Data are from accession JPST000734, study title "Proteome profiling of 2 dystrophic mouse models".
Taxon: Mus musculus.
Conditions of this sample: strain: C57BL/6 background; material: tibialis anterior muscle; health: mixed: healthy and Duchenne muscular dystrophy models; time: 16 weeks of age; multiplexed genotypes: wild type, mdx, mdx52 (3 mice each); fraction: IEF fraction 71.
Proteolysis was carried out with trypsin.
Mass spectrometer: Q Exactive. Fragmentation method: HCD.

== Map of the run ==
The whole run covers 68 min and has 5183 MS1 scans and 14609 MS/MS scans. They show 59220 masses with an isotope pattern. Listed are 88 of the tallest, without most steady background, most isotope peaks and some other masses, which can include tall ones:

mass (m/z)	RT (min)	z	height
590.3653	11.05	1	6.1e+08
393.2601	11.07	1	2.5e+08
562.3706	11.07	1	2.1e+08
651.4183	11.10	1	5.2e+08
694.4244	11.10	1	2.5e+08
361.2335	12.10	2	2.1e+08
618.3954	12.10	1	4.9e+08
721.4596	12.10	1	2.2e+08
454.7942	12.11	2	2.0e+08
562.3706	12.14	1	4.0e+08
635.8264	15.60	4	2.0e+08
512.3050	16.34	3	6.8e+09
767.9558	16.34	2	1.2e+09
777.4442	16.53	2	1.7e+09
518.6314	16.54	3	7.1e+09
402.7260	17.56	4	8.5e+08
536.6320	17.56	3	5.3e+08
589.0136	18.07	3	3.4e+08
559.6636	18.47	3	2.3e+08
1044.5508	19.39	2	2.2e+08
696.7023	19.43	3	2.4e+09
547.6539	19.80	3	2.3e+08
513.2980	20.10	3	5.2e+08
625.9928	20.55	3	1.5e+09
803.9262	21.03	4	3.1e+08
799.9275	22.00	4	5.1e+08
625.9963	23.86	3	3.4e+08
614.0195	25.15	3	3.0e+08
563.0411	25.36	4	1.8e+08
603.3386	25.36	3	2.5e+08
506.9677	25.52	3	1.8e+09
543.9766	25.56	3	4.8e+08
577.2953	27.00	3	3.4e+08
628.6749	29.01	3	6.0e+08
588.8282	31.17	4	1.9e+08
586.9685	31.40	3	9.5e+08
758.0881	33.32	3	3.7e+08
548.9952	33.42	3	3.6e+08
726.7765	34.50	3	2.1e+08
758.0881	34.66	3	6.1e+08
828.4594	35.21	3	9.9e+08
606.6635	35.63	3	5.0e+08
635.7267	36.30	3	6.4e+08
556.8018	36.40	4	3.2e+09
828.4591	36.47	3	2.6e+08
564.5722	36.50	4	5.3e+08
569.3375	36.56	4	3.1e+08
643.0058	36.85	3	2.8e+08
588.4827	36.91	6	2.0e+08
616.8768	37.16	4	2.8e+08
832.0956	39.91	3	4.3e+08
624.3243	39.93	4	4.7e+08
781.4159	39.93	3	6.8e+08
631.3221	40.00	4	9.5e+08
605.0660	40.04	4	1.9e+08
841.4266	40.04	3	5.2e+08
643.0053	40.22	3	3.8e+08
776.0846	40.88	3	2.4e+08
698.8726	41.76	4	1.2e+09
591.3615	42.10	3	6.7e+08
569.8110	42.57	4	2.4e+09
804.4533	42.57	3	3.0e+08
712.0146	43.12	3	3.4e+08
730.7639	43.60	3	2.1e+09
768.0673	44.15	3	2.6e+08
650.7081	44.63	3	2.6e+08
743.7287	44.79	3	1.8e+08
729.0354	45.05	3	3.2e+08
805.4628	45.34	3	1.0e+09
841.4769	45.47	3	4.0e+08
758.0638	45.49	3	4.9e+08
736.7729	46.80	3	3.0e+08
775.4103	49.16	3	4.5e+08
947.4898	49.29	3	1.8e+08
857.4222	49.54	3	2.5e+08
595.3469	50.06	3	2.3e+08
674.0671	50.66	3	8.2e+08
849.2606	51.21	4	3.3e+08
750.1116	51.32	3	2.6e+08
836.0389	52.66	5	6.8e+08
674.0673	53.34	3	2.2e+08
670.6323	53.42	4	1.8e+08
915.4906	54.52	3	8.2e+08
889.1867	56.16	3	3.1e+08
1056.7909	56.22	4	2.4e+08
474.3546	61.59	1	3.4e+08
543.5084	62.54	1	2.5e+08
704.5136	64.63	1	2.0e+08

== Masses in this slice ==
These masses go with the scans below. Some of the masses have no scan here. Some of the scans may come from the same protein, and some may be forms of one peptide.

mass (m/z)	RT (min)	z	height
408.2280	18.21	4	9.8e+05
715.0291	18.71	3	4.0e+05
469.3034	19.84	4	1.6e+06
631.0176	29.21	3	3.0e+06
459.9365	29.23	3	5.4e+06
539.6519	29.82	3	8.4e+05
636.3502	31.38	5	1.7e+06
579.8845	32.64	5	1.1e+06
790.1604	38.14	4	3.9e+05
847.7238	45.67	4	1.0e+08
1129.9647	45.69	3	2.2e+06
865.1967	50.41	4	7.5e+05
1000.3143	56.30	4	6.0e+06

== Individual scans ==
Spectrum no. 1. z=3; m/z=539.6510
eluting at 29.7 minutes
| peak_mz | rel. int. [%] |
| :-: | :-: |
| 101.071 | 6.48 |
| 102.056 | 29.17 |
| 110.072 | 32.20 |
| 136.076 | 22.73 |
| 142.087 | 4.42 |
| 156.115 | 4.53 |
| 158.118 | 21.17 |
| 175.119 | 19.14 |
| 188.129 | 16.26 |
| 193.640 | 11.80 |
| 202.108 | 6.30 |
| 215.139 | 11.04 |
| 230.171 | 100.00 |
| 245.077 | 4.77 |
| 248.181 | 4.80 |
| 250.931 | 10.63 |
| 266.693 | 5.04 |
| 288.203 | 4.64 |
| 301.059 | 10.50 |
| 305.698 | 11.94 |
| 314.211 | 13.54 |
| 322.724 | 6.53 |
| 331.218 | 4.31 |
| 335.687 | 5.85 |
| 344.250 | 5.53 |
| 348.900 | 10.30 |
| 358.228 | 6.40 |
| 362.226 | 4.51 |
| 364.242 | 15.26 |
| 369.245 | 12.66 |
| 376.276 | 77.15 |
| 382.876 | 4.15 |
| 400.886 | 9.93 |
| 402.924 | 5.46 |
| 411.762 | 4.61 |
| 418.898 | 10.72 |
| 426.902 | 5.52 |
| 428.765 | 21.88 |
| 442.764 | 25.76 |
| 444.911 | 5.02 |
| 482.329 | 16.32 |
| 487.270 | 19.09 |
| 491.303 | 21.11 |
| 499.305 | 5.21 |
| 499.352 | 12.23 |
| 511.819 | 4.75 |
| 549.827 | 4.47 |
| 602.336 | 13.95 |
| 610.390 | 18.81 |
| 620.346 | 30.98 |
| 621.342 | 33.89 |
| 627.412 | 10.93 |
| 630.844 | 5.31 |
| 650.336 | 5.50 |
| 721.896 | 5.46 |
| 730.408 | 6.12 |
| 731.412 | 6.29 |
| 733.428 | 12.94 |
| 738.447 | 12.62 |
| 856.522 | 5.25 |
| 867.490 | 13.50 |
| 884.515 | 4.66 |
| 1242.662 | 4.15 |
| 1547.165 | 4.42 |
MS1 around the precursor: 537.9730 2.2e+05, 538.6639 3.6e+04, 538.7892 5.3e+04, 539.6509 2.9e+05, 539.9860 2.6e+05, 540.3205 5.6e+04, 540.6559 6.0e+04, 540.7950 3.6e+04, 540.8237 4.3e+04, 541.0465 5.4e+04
Peak assignments:
y1	376.276
y2	491.303
y3	620.346
y4	733.428
b1^2	193.640
b2	499.352
b3	627.412
b3^2	314.211
b5	884.515
b5^2	442.764
b6^2	499.305
b8^2	621.342
y3-H2O	602.336
b2-NH3	482.329
b3-NH3	610.390
b3-NH3^2	305.698
b4-NH3	738.447
b5-NH3	867.490
a5	856.522
immonium Q	101.071
immonium E	102.056
cleaved tag	230.171
What it could be: {"[TMT6plex]-RLQQELEDK[TMT6plex]": 0.99}
Protein: Unconventional myosin-XVIIIa (Myo18a, A0A4Y5WWJ7)

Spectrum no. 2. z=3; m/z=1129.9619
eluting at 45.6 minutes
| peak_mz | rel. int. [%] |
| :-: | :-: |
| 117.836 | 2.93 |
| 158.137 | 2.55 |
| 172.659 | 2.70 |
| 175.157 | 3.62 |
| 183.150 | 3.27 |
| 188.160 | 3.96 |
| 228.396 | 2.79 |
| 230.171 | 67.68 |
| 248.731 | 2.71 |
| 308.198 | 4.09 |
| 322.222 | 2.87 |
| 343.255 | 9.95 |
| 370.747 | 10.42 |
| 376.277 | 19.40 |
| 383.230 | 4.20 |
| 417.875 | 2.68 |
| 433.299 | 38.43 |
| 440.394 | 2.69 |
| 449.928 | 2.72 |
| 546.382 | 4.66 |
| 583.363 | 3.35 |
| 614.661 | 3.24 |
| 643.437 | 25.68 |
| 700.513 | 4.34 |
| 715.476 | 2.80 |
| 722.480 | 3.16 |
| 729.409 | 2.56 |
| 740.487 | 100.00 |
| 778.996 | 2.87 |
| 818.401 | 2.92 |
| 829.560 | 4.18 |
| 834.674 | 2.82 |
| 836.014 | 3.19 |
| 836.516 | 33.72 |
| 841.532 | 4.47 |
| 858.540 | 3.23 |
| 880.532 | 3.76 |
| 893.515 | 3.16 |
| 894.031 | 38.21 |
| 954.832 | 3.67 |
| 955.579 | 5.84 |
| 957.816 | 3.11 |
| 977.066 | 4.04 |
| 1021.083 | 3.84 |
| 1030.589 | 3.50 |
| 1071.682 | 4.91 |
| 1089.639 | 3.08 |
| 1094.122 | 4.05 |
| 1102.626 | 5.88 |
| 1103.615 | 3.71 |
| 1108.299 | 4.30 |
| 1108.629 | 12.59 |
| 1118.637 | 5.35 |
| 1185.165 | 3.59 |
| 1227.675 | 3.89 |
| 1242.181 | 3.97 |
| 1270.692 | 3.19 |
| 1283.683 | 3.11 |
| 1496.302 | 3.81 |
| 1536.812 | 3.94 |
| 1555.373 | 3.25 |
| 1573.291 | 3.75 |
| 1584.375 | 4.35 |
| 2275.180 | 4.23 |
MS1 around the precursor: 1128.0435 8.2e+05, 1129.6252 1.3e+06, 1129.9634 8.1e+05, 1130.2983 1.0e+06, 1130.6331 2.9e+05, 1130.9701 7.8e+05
Peak assignments:
y1	376.277
y2	433.299
y3	546.382
y4	643.437
y4^2	322.222
y5	740.487
y5^2	370.747
y6	841.532
y7	955.579
y8	1118.637
b1	343.255
b2	700.513
b3	829.560
b5	1071.682
b8^2	836.516
b9^2	894.031
p-CH4SO^3	1108.299
int. PPL	308.198
cleaved tag	230.171
p-CH4SO^3 iso1	1108.629
What it could be: {"[TMT6plex]-LK[TMT6plex]EIEK[TMT6plex]QDDM[Oxidation]TSFYNTPPLGK[TMT6plex] at M+1": 0.99}
Protein: Phosphorylase b kinase regulatory subunit beta (Phkb, Q7TSH2)

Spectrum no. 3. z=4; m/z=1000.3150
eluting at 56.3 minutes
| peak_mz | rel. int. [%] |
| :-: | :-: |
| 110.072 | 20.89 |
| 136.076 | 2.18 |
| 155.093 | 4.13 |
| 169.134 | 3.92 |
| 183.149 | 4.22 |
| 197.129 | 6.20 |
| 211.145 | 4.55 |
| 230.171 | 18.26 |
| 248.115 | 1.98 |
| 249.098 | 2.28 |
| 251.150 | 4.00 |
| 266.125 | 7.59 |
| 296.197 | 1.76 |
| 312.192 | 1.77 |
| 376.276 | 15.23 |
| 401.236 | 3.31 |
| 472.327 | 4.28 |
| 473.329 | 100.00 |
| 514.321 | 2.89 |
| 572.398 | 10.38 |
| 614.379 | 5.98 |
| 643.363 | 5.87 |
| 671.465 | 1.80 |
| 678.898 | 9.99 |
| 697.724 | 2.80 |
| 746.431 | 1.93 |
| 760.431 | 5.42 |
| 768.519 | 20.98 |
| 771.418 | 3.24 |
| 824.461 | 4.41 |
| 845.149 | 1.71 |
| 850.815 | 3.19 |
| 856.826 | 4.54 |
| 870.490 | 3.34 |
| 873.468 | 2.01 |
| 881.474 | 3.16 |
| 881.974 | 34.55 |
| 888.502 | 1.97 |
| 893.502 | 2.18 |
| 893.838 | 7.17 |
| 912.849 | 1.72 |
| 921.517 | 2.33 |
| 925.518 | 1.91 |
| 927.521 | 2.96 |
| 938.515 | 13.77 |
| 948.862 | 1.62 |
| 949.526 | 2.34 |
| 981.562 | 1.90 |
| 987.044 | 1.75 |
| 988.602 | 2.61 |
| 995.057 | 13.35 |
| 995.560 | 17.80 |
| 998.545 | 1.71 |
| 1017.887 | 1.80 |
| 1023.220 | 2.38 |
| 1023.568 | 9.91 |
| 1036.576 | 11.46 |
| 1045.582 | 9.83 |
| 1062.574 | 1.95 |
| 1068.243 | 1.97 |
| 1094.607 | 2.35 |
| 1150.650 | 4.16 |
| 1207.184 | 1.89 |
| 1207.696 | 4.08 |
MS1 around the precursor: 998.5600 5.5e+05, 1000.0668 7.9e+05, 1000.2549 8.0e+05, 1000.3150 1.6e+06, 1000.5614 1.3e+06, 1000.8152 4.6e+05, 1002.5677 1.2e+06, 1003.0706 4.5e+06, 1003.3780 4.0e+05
Peak assignments:
y1	376.276
y2	473.329
y3	572.398
y4	671.465
y5	768.519
y7	988.602
b2	401.236
b3	514.321
b4	643.363
b5	771.418
b6	870.490
b7^2	614.379
b8^2	678.898
b9^2	760.431
b10^2	824.461
b11^2	881.974
b12^2	938.515
b13^2	995.057
b14^2	1045.582
b16^2	1150.650
b17^2	1207.184
b18^3	850.815
b19^3	893.502
b11-NH3^2	873.468
b14-H2O^2	1036.576
p-H2O^4	995.560
int. PV-CO	169.134
int. PL-CO	183.149
int. PV	197.129
int. PL	211.145
int. LH	251.150
int. HQ	266.125
int. PVV	296.197
int. LTP	312.192
immonium H	110.072
immonium Y	136.076
cleaved tag	230.171
b19^3 iso1	893.838
b17^2 iso1	1207.696
What it could be: {"[TMT6plex]-GNLEQVK[TMT6plex]EYQDLLTPLLHQTTEGYPVVPK[TMT6plex] at M+1": 0.99}
Protein: Phosphorylase b kinase regulatory subunit beta (Phkb, Q7TSH2)

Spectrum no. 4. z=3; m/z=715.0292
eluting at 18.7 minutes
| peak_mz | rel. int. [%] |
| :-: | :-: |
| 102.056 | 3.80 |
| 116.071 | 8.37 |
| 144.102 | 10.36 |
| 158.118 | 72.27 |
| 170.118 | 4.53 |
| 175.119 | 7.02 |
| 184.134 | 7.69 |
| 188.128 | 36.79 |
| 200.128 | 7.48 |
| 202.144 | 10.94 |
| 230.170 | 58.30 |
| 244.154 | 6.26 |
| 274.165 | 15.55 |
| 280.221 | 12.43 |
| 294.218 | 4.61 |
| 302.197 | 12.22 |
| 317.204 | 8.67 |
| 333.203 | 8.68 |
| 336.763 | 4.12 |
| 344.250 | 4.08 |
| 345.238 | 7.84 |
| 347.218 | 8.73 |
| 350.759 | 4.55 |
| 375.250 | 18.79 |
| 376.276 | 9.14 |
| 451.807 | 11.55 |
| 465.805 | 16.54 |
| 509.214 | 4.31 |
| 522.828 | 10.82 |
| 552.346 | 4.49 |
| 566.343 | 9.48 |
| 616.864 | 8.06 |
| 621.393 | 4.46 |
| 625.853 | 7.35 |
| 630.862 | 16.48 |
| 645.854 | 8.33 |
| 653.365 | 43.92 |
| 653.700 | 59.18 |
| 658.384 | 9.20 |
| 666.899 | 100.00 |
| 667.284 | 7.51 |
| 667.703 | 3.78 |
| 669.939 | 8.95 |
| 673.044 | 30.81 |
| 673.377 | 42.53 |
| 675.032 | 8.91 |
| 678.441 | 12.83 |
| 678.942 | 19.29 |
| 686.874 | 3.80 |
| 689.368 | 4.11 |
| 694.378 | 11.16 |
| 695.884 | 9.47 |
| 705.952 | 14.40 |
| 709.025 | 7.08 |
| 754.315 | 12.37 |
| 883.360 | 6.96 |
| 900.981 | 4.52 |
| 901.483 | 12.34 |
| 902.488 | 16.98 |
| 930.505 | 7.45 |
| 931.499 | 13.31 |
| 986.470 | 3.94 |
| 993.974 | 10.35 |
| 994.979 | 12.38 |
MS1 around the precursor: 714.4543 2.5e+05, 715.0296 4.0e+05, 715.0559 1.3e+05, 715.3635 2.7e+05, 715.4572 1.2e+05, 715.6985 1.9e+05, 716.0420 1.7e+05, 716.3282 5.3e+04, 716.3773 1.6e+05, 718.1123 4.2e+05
Peak assignments:
y1	175.119
y4	509.214
y6	667.284
y7	754.315
y8	883.360
b1^2	294.218
b2^2	350.759
b4^2	465.805
b5^2	522.828
b6^2	566.343
b7^2	630.862
b8-NH3^2	686.874
p-H2O^3	709.025
immonium E	102.056
cleaved tag	230.170
What it could be: {"[TMT6plex]-K[TMT6plex]LTENSEESSASC[Carbamidomethyl]SR": 0.90}
Protein: CWF19-like protein 2 (Cwf19l2, Q8BG79)

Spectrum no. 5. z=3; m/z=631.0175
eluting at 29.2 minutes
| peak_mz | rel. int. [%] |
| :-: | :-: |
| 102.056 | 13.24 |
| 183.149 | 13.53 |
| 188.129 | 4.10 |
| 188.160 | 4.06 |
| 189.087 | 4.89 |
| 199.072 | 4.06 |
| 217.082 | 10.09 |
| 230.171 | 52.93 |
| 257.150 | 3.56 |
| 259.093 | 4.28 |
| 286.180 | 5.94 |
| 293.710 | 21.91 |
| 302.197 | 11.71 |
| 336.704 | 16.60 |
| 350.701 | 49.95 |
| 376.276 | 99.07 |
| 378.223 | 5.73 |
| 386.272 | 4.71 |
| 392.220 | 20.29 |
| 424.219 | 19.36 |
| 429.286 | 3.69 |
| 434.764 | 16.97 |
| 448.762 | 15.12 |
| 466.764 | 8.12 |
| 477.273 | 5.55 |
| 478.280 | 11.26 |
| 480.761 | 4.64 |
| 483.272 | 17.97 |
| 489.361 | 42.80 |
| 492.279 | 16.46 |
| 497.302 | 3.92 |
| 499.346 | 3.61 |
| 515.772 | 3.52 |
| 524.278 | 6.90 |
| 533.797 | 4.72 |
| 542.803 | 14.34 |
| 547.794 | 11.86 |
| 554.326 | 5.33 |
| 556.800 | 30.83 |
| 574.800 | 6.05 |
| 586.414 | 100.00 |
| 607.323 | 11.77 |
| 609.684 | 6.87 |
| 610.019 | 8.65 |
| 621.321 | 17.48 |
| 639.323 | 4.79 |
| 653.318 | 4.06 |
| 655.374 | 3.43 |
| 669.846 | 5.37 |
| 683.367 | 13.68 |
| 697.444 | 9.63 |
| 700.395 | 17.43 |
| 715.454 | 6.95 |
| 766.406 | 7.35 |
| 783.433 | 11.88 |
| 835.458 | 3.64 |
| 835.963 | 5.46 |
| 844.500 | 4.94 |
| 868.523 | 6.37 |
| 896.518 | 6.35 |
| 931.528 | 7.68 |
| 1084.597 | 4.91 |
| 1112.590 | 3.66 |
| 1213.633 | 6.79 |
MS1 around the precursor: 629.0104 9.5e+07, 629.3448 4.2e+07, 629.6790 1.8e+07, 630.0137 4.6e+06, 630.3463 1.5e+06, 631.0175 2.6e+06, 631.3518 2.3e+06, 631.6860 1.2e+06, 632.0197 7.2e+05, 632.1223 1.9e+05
Peak assignments:
y1	376.276
y2	489.361
y3	586.414
y3^2	293.710
y4	715.454
y5	844.500
y6	931.528
b1	386.272
b4^2	286.180
b5	700.395
b5^2	350.701
b6^2	424.219
b7^2	480.761
b8^2	524.278
b10^2	653.318
y4-H2O	697.444
b3-NH3	497.302
b4-NH3	554.326
b5-NH3	683.367
b6-CH4SO	783.433
b7-CH4SO	896.518
b9-CH4SO	1112.590
p-CH4SO^3	609.684
int. SE-CO	189.087
int. SE-H2O	199.072
int. SE	217.082
int. EE	259.093
immonium E	102.056
cleaved tag	230.171
p-CH4SO^3 iso1	610.019
What it could be: {"[TMT6plex]-RGAGEM[Oxidation]LSEEPLK[TMT6plex]": 0.99}
Protein: Endoplasmic reticulum aminopeptidase 1 (Erap1, Q9EQH2)

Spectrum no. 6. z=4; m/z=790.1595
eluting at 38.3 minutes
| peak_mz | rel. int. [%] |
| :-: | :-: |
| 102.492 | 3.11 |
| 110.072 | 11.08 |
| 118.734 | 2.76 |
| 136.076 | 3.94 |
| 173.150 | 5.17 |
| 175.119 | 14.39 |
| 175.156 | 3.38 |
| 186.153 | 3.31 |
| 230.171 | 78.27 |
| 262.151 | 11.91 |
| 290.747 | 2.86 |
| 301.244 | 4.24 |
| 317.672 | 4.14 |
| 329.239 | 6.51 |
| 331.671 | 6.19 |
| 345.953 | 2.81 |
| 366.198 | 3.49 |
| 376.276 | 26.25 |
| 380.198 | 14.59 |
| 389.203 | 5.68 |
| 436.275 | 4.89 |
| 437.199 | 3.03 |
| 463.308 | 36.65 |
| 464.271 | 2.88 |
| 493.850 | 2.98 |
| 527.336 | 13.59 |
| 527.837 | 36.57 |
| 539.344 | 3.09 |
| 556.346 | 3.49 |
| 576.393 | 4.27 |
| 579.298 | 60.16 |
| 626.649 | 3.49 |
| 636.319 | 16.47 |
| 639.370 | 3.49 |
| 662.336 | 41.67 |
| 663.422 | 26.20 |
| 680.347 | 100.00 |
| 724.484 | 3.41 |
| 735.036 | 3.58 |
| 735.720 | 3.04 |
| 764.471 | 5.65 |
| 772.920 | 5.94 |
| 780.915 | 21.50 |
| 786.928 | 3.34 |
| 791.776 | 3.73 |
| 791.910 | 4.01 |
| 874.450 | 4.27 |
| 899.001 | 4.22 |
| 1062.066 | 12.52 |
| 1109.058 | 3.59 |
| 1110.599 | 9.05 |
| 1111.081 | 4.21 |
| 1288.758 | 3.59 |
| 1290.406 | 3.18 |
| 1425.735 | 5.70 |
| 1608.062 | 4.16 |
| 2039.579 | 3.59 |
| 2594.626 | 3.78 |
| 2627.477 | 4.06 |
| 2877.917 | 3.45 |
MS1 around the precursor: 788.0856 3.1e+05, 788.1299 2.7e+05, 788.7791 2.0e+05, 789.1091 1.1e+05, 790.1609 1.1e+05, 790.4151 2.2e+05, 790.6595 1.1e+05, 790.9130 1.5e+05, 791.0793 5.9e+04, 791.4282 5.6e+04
Peak assignments:
y1	376.276
y2	463.308
y3	576.393
y4	663.422
y5	764.471
b2	464.271
b3	579.298
b4	680.347
b6	874.450
b4-H2O	662.336
a2	436.275
int. TSIS	389.203
immonium H	110.072
immonium Y	136.076
cleaved tag	230.171
What it could be: {"[TMT6plex]-SFDTPPPPM[Oxidation]DEK[TMT6plex]HNYYTSISK[TMT6plex]": 0.90}
Protein: Phosphoglycerate mutase 2 (Pgam2, O70250)

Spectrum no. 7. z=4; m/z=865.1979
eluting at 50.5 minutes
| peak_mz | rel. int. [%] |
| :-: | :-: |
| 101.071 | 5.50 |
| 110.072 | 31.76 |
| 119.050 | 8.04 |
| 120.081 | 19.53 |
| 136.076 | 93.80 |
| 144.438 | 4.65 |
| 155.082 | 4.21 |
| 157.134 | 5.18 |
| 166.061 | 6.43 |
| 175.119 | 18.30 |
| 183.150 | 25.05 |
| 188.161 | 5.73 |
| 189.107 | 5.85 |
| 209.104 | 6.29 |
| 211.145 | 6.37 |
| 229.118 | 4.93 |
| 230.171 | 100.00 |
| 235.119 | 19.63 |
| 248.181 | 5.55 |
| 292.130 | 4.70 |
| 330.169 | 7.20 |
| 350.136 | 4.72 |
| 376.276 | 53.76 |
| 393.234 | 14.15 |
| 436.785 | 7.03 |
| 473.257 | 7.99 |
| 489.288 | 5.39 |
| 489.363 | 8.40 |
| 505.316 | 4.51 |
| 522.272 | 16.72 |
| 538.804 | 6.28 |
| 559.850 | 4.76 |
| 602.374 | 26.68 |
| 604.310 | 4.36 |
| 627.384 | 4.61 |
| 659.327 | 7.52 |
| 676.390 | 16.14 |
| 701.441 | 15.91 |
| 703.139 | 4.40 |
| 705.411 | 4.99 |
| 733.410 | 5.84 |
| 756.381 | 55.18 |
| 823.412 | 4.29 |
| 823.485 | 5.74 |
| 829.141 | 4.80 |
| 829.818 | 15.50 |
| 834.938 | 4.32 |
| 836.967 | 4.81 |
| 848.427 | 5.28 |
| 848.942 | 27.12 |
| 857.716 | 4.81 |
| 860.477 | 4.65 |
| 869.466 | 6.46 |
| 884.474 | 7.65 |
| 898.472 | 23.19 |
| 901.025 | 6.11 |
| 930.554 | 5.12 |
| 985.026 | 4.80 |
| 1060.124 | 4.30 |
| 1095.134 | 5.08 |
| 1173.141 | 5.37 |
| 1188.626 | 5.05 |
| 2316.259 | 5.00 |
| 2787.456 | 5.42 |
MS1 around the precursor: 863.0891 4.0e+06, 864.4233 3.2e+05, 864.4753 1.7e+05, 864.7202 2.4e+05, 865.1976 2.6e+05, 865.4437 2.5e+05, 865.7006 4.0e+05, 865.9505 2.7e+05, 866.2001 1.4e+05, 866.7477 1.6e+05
Peak assignments:
y1	175.119
y4	522.272
y5	659.327
y5^2	330.169
y6	756.381
y7	869.466
b3	489.288
b4	602.374
b5	701.441
b10	1188.626
b15^2	848.942
b16^2	898.472
y14-NH3^2	823.412
int. PI-CO	183.150
int. HA	209.104
int. PI	211.145
int. LD	229.118
int. PH	235.119
int. GYA	292.130
int. YEG	350.136
immonium H	110.072
immonium Y	136.076
cleaved tag	230.171
What it could be: {"[TMT6plex]-TTGIVLDSGDGVTHNVPIYEGYALPHAIM[Dioxidation]R": 0.40}
Protein: Actin, alpha skeletal muscle (Acta1, P68134) (or a close relative), if the peptide is right

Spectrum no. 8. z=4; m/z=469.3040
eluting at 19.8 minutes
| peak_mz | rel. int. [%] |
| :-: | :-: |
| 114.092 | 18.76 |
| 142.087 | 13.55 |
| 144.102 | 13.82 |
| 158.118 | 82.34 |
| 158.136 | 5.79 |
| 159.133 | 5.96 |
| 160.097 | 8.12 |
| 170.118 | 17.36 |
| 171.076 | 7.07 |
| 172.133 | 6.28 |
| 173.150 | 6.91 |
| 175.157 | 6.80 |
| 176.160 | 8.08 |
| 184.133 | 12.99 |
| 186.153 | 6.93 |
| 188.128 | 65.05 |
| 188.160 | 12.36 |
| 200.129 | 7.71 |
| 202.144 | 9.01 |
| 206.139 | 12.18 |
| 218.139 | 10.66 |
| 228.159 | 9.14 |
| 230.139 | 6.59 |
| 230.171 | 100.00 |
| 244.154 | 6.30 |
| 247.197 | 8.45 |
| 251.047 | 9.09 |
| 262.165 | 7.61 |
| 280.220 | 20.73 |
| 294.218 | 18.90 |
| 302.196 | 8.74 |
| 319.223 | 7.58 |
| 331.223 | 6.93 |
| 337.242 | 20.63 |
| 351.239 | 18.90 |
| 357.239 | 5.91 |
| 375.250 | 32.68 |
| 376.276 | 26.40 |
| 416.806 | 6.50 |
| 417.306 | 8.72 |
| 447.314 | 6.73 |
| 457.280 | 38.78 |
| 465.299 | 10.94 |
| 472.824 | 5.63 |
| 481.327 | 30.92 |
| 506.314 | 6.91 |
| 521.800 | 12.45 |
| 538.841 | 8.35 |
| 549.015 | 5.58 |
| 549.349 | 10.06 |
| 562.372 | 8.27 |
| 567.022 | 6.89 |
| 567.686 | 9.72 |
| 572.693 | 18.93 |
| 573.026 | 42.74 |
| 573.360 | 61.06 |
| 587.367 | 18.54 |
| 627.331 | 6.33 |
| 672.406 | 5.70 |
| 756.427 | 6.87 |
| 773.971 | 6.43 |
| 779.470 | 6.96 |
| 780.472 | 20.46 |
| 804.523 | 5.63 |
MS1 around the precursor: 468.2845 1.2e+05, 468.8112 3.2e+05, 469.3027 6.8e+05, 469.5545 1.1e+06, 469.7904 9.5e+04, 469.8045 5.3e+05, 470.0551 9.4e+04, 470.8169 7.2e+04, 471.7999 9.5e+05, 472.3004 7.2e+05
Peak assignments:
y1	376.276
y3^2	416.806
y4^2	481.327
y5^2	538.841
y6^2	587.367
b1^2	294.218
b2^2	351.239
b4^2	457.280
b5^2	521.800
cleaved tag	230.171
What it could be: {"[TMT6plex]-K[TMT6plex]NPDEVK[TMT6plex]K[TMT6plex]": 0.99}
Protein: Parvalbumin alpha (Pvalb, P32848)

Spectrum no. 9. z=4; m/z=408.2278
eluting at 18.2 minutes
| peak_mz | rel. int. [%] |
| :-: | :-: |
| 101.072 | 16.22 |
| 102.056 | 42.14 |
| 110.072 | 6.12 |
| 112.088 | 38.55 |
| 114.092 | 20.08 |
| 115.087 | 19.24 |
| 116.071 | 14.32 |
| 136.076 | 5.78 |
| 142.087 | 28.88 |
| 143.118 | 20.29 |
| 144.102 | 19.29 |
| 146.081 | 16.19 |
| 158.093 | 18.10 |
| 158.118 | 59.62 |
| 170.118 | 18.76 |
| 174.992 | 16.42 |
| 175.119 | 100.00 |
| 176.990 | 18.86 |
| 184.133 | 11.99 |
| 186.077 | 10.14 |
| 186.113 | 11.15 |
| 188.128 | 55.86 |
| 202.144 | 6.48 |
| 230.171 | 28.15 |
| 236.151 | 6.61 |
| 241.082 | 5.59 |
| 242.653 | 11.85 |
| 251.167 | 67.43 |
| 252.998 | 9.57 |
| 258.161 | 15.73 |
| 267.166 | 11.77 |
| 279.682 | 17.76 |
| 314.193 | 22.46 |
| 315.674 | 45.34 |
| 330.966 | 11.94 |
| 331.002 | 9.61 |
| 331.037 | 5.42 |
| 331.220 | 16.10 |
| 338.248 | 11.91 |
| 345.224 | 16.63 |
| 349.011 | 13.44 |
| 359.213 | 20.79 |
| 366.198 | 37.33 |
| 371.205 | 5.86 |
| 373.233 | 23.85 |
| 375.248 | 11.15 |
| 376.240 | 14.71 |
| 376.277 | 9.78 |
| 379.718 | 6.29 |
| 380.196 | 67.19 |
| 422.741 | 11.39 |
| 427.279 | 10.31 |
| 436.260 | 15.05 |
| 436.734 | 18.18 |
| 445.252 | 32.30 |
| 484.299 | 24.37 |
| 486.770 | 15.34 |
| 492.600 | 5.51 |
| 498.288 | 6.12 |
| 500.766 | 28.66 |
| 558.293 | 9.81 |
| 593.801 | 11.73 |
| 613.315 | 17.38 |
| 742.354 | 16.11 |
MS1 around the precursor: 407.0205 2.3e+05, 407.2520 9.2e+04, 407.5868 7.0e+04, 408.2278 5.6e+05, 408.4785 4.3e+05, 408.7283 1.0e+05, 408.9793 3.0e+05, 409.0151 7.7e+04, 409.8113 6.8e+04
Peak assignments:
y1	175.119
y2	331.220
y4^2	251.167
y6^2	379.718
y7^2	436.260
y9^2	558.293
b1	359.213
b2^2	258.161
b3^2	315.674
b4^2	380.196
b5^2	436.734
b6^2	500.766
b8^2	593.801
y1-NH3	158.093
y2-NH3	314.193
y3-NH3	427.279
y4-NH3	484.299
y4-NH3^2	242.653
y6-NH3^2	371.205
b2-NH3	498.288
b3-NH3	613.315
b4-NH3	742.354
immonium Q	101.072
immonium E	102.056
immonium R-NH3	112.088
cleaved tag	230.171
What it could be: {"[TMT6plex]-ERDELQEGLRR": 0.99}
Protein: Rab GTPase-binding effector protein 2 (Rabep2, Q91WG2)

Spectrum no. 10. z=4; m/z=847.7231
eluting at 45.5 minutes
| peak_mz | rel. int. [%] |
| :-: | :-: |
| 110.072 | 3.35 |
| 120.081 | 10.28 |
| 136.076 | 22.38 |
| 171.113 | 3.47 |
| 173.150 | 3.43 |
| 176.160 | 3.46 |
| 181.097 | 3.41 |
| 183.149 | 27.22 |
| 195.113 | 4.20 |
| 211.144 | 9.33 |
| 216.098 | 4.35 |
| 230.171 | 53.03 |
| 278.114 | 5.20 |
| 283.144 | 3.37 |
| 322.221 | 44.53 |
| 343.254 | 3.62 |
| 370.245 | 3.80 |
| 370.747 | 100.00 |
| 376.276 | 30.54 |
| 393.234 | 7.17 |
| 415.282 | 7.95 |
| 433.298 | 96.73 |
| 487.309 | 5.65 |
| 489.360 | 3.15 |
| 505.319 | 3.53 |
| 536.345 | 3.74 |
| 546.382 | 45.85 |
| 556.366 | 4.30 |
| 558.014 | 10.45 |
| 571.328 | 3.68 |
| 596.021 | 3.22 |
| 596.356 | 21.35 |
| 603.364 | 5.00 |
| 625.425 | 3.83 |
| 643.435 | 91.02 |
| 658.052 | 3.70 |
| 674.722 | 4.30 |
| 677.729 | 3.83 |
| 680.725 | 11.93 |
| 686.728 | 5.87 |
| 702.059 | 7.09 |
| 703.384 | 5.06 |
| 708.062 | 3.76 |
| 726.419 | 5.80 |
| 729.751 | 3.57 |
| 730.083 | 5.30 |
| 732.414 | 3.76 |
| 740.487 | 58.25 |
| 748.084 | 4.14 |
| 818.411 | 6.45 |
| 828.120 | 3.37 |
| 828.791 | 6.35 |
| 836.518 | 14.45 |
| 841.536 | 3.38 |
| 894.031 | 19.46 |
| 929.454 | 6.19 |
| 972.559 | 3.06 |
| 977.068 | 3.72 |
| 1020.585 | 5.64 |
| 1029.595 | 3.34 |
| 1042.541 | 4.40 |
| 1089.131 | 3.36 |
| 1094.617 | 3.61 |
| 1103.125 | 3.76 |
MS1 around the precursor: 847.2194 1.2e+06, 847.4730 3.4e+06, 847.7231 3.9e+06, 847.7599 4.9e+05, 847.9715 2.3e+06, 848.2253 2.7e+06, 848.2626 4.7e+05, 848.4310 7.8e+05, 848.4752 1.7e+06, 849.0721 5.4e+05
Peak assignments:
y1	376.276
y2	433.298
y3	546.382
y4	643.435
y4^2	322.221
y5	740.487
y5^2	370.747
y6	841.536
b1	343.254
b3^2	415.282
b5^2	536.345
b8^2	836.518
b8^3	558.014
b9^2	894.031
b9^3	596.356
b12^3	708.062
y4-H2O	625.425
int. LG	171.113
int. PL-CO	183.149
int. PP	195.113
int. PL	211.144
int. NT	216.098
int. YN	278.114
int. K[TMT6plex]E	487.309
immonium F	120.081
immonium Y	136.076
cleaved tag	230.171
What it could be: {"[TMT6plex]-LK[TMT6plex]EIEK[TMT6plex]QDDM[Oxidation]TSFYNTPPLGK[TMT6plex] at M+1": 0.90, "[TMT6plex]-LK[TMT6plex]EIEK[TMT6plex]QDDM[Oxidation]TSFYN[Deamidated]TPPLGK[TMT6plex]": 0.10}
A deamidated peptide is hard to tell from a heavier isotope of the unmodified one.
Protein: Phosphorylase b kinase regulatory subunit beta (Phkb, Q7TSH2)

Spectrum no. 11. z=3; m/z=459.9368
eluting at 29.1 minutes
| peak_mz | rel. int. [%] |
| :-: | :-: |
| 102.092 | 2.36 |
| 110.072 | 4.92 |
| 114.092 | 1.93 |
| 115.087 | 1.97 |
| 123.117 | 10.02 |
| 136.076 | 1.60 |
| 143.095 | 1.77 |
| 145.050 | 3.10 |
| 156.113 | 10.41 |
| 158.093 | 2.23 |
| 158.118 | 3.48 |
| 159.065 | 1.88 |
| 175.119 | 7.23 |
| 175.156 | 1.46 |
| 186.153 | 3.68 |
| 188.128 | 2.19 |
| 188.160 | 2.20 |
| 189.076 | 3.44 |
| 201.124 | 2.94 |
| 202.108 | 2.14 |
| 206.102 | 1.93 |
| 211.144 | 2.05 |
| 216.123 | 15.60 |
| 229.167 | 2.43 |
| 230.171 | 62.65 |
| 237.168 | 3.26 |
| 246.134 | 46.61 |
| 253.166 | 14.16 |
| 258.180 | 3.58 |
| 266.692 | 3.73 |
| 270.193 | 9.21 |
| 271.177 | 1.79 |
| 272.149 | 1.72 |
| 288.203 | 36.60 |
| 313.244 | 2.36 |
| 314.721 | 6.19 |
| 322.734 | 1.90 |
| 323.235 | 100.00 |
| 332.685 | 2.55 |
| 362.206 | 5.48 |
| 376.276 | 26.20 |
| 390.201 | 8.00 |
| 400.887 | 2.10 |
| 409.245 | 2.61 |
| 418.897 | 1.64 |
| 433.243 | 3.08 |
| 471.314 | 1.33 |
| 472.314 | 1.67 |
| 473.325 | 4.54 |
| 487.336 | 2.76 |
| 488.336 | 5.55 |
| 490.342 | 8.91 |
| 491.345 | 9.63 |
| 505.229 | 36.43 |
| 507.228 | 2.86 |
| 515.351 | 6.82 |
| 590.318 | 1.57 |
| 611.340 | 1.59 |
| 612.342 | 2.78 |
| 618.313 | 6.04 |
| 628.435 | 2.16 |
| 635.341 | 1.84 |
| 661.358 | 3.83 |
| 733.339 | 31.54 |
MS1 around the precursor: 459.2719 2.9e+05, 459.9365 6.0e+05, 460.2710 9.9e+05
Peak assignments:
y1	376.276
y2^2	266.692
y3^2	323.235
b1	390.201
b2	505.229
b3	618.313
b4	733.339
y2-NH3	515.351
y2-NH3^2	258.180
y3-NH3	628.435
y3-NH3^2	314.721
a1	362.206
a3	590.318
int. IR	270.193
cleaved tag	230.171
What it could be: {"[TMT6plex]-C[Carbamidomethyl]DIDIRK[TMT6plex]": 0.99}
Protein: Actin, alpha skeletal muscle (Acta1, P68134) (or a close relative)

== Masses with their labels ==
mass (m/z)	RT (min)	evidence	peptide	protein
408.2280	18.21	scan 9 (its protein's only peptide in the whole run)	[TMT6plex]-ERDELQEGLRR	Rabep2 (rests on one peptide)
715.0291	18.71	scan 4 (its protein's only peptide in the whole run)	[TMT6plex]-K[TMT6plex]LTENSEESSASC[Carbamidomethyl]SR	Cwf19l2 (rests on one peptide)
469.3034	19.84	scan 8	[TMT6plex]-K[TMT6plex]NPDEVK[TMT6plex]K[TMT6plex]	Pvalb
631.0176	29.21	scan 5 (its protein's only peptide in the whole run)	[TMT6plex]-RGAGEM[Oxidation]LSEEPLK[TMT6plex]	Erap1 (rests on one peptide)
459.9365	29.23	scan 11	[TMT6plex]-C[Carbamidomethyl]DIDIRK[TMT6plex]	Acta1 (or a close relative)
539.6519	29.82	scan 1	[TMT6plex]-RLQQELEDK[TMT6plex]	Myo18a
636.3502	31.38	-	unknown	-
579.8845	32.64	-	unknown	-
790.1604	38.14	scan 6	[TMT6plex]-SFDTPPPPM[Oxidation]DEK[TMT6plex]HNYYTSISK[TMT6plex]	Pgam2
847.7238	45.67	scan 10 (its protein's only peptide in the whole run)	[TMT6plex]-LK[TMT6plex]EIEK[TMT6plex]QDDM[Oxidation]TSFYNTPPLGK[TMT6plex] at M+1	Phkb (rests on one peptide)
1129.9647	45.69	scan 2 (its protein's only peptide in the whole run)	[TMT6plex]-LK[TMT6plex]EIEK[TMT6plex]QDDM[Oxidation]TSFYNTPPLGK[TMT6plex] at M+1	Phkb (rests on one peptide)
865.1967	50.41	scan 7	[TMT6plex]-TTGIVLDSGDGVTHNVPIYEGYALPHAIM[Dioxidation]R (only a guess)	Acta1 (or a close relative), if the peptide is right
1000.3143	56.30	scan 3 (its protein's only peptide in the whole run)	[TMT6plex]-GNLEQVK[TMT6plex]EYQDLLTPLLHQTTEGYPVVPK[TMT6plex] at M+1	Phkb (rests on one peptide)

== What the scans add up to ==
- Scans 2, 3 and 10: 2 peptides of Phosphorylase b kinase regulatory subunit beta (Phkb, Q7TSH2). These scans cover residues 372-400 and 1034-1054 of its 1085 residues.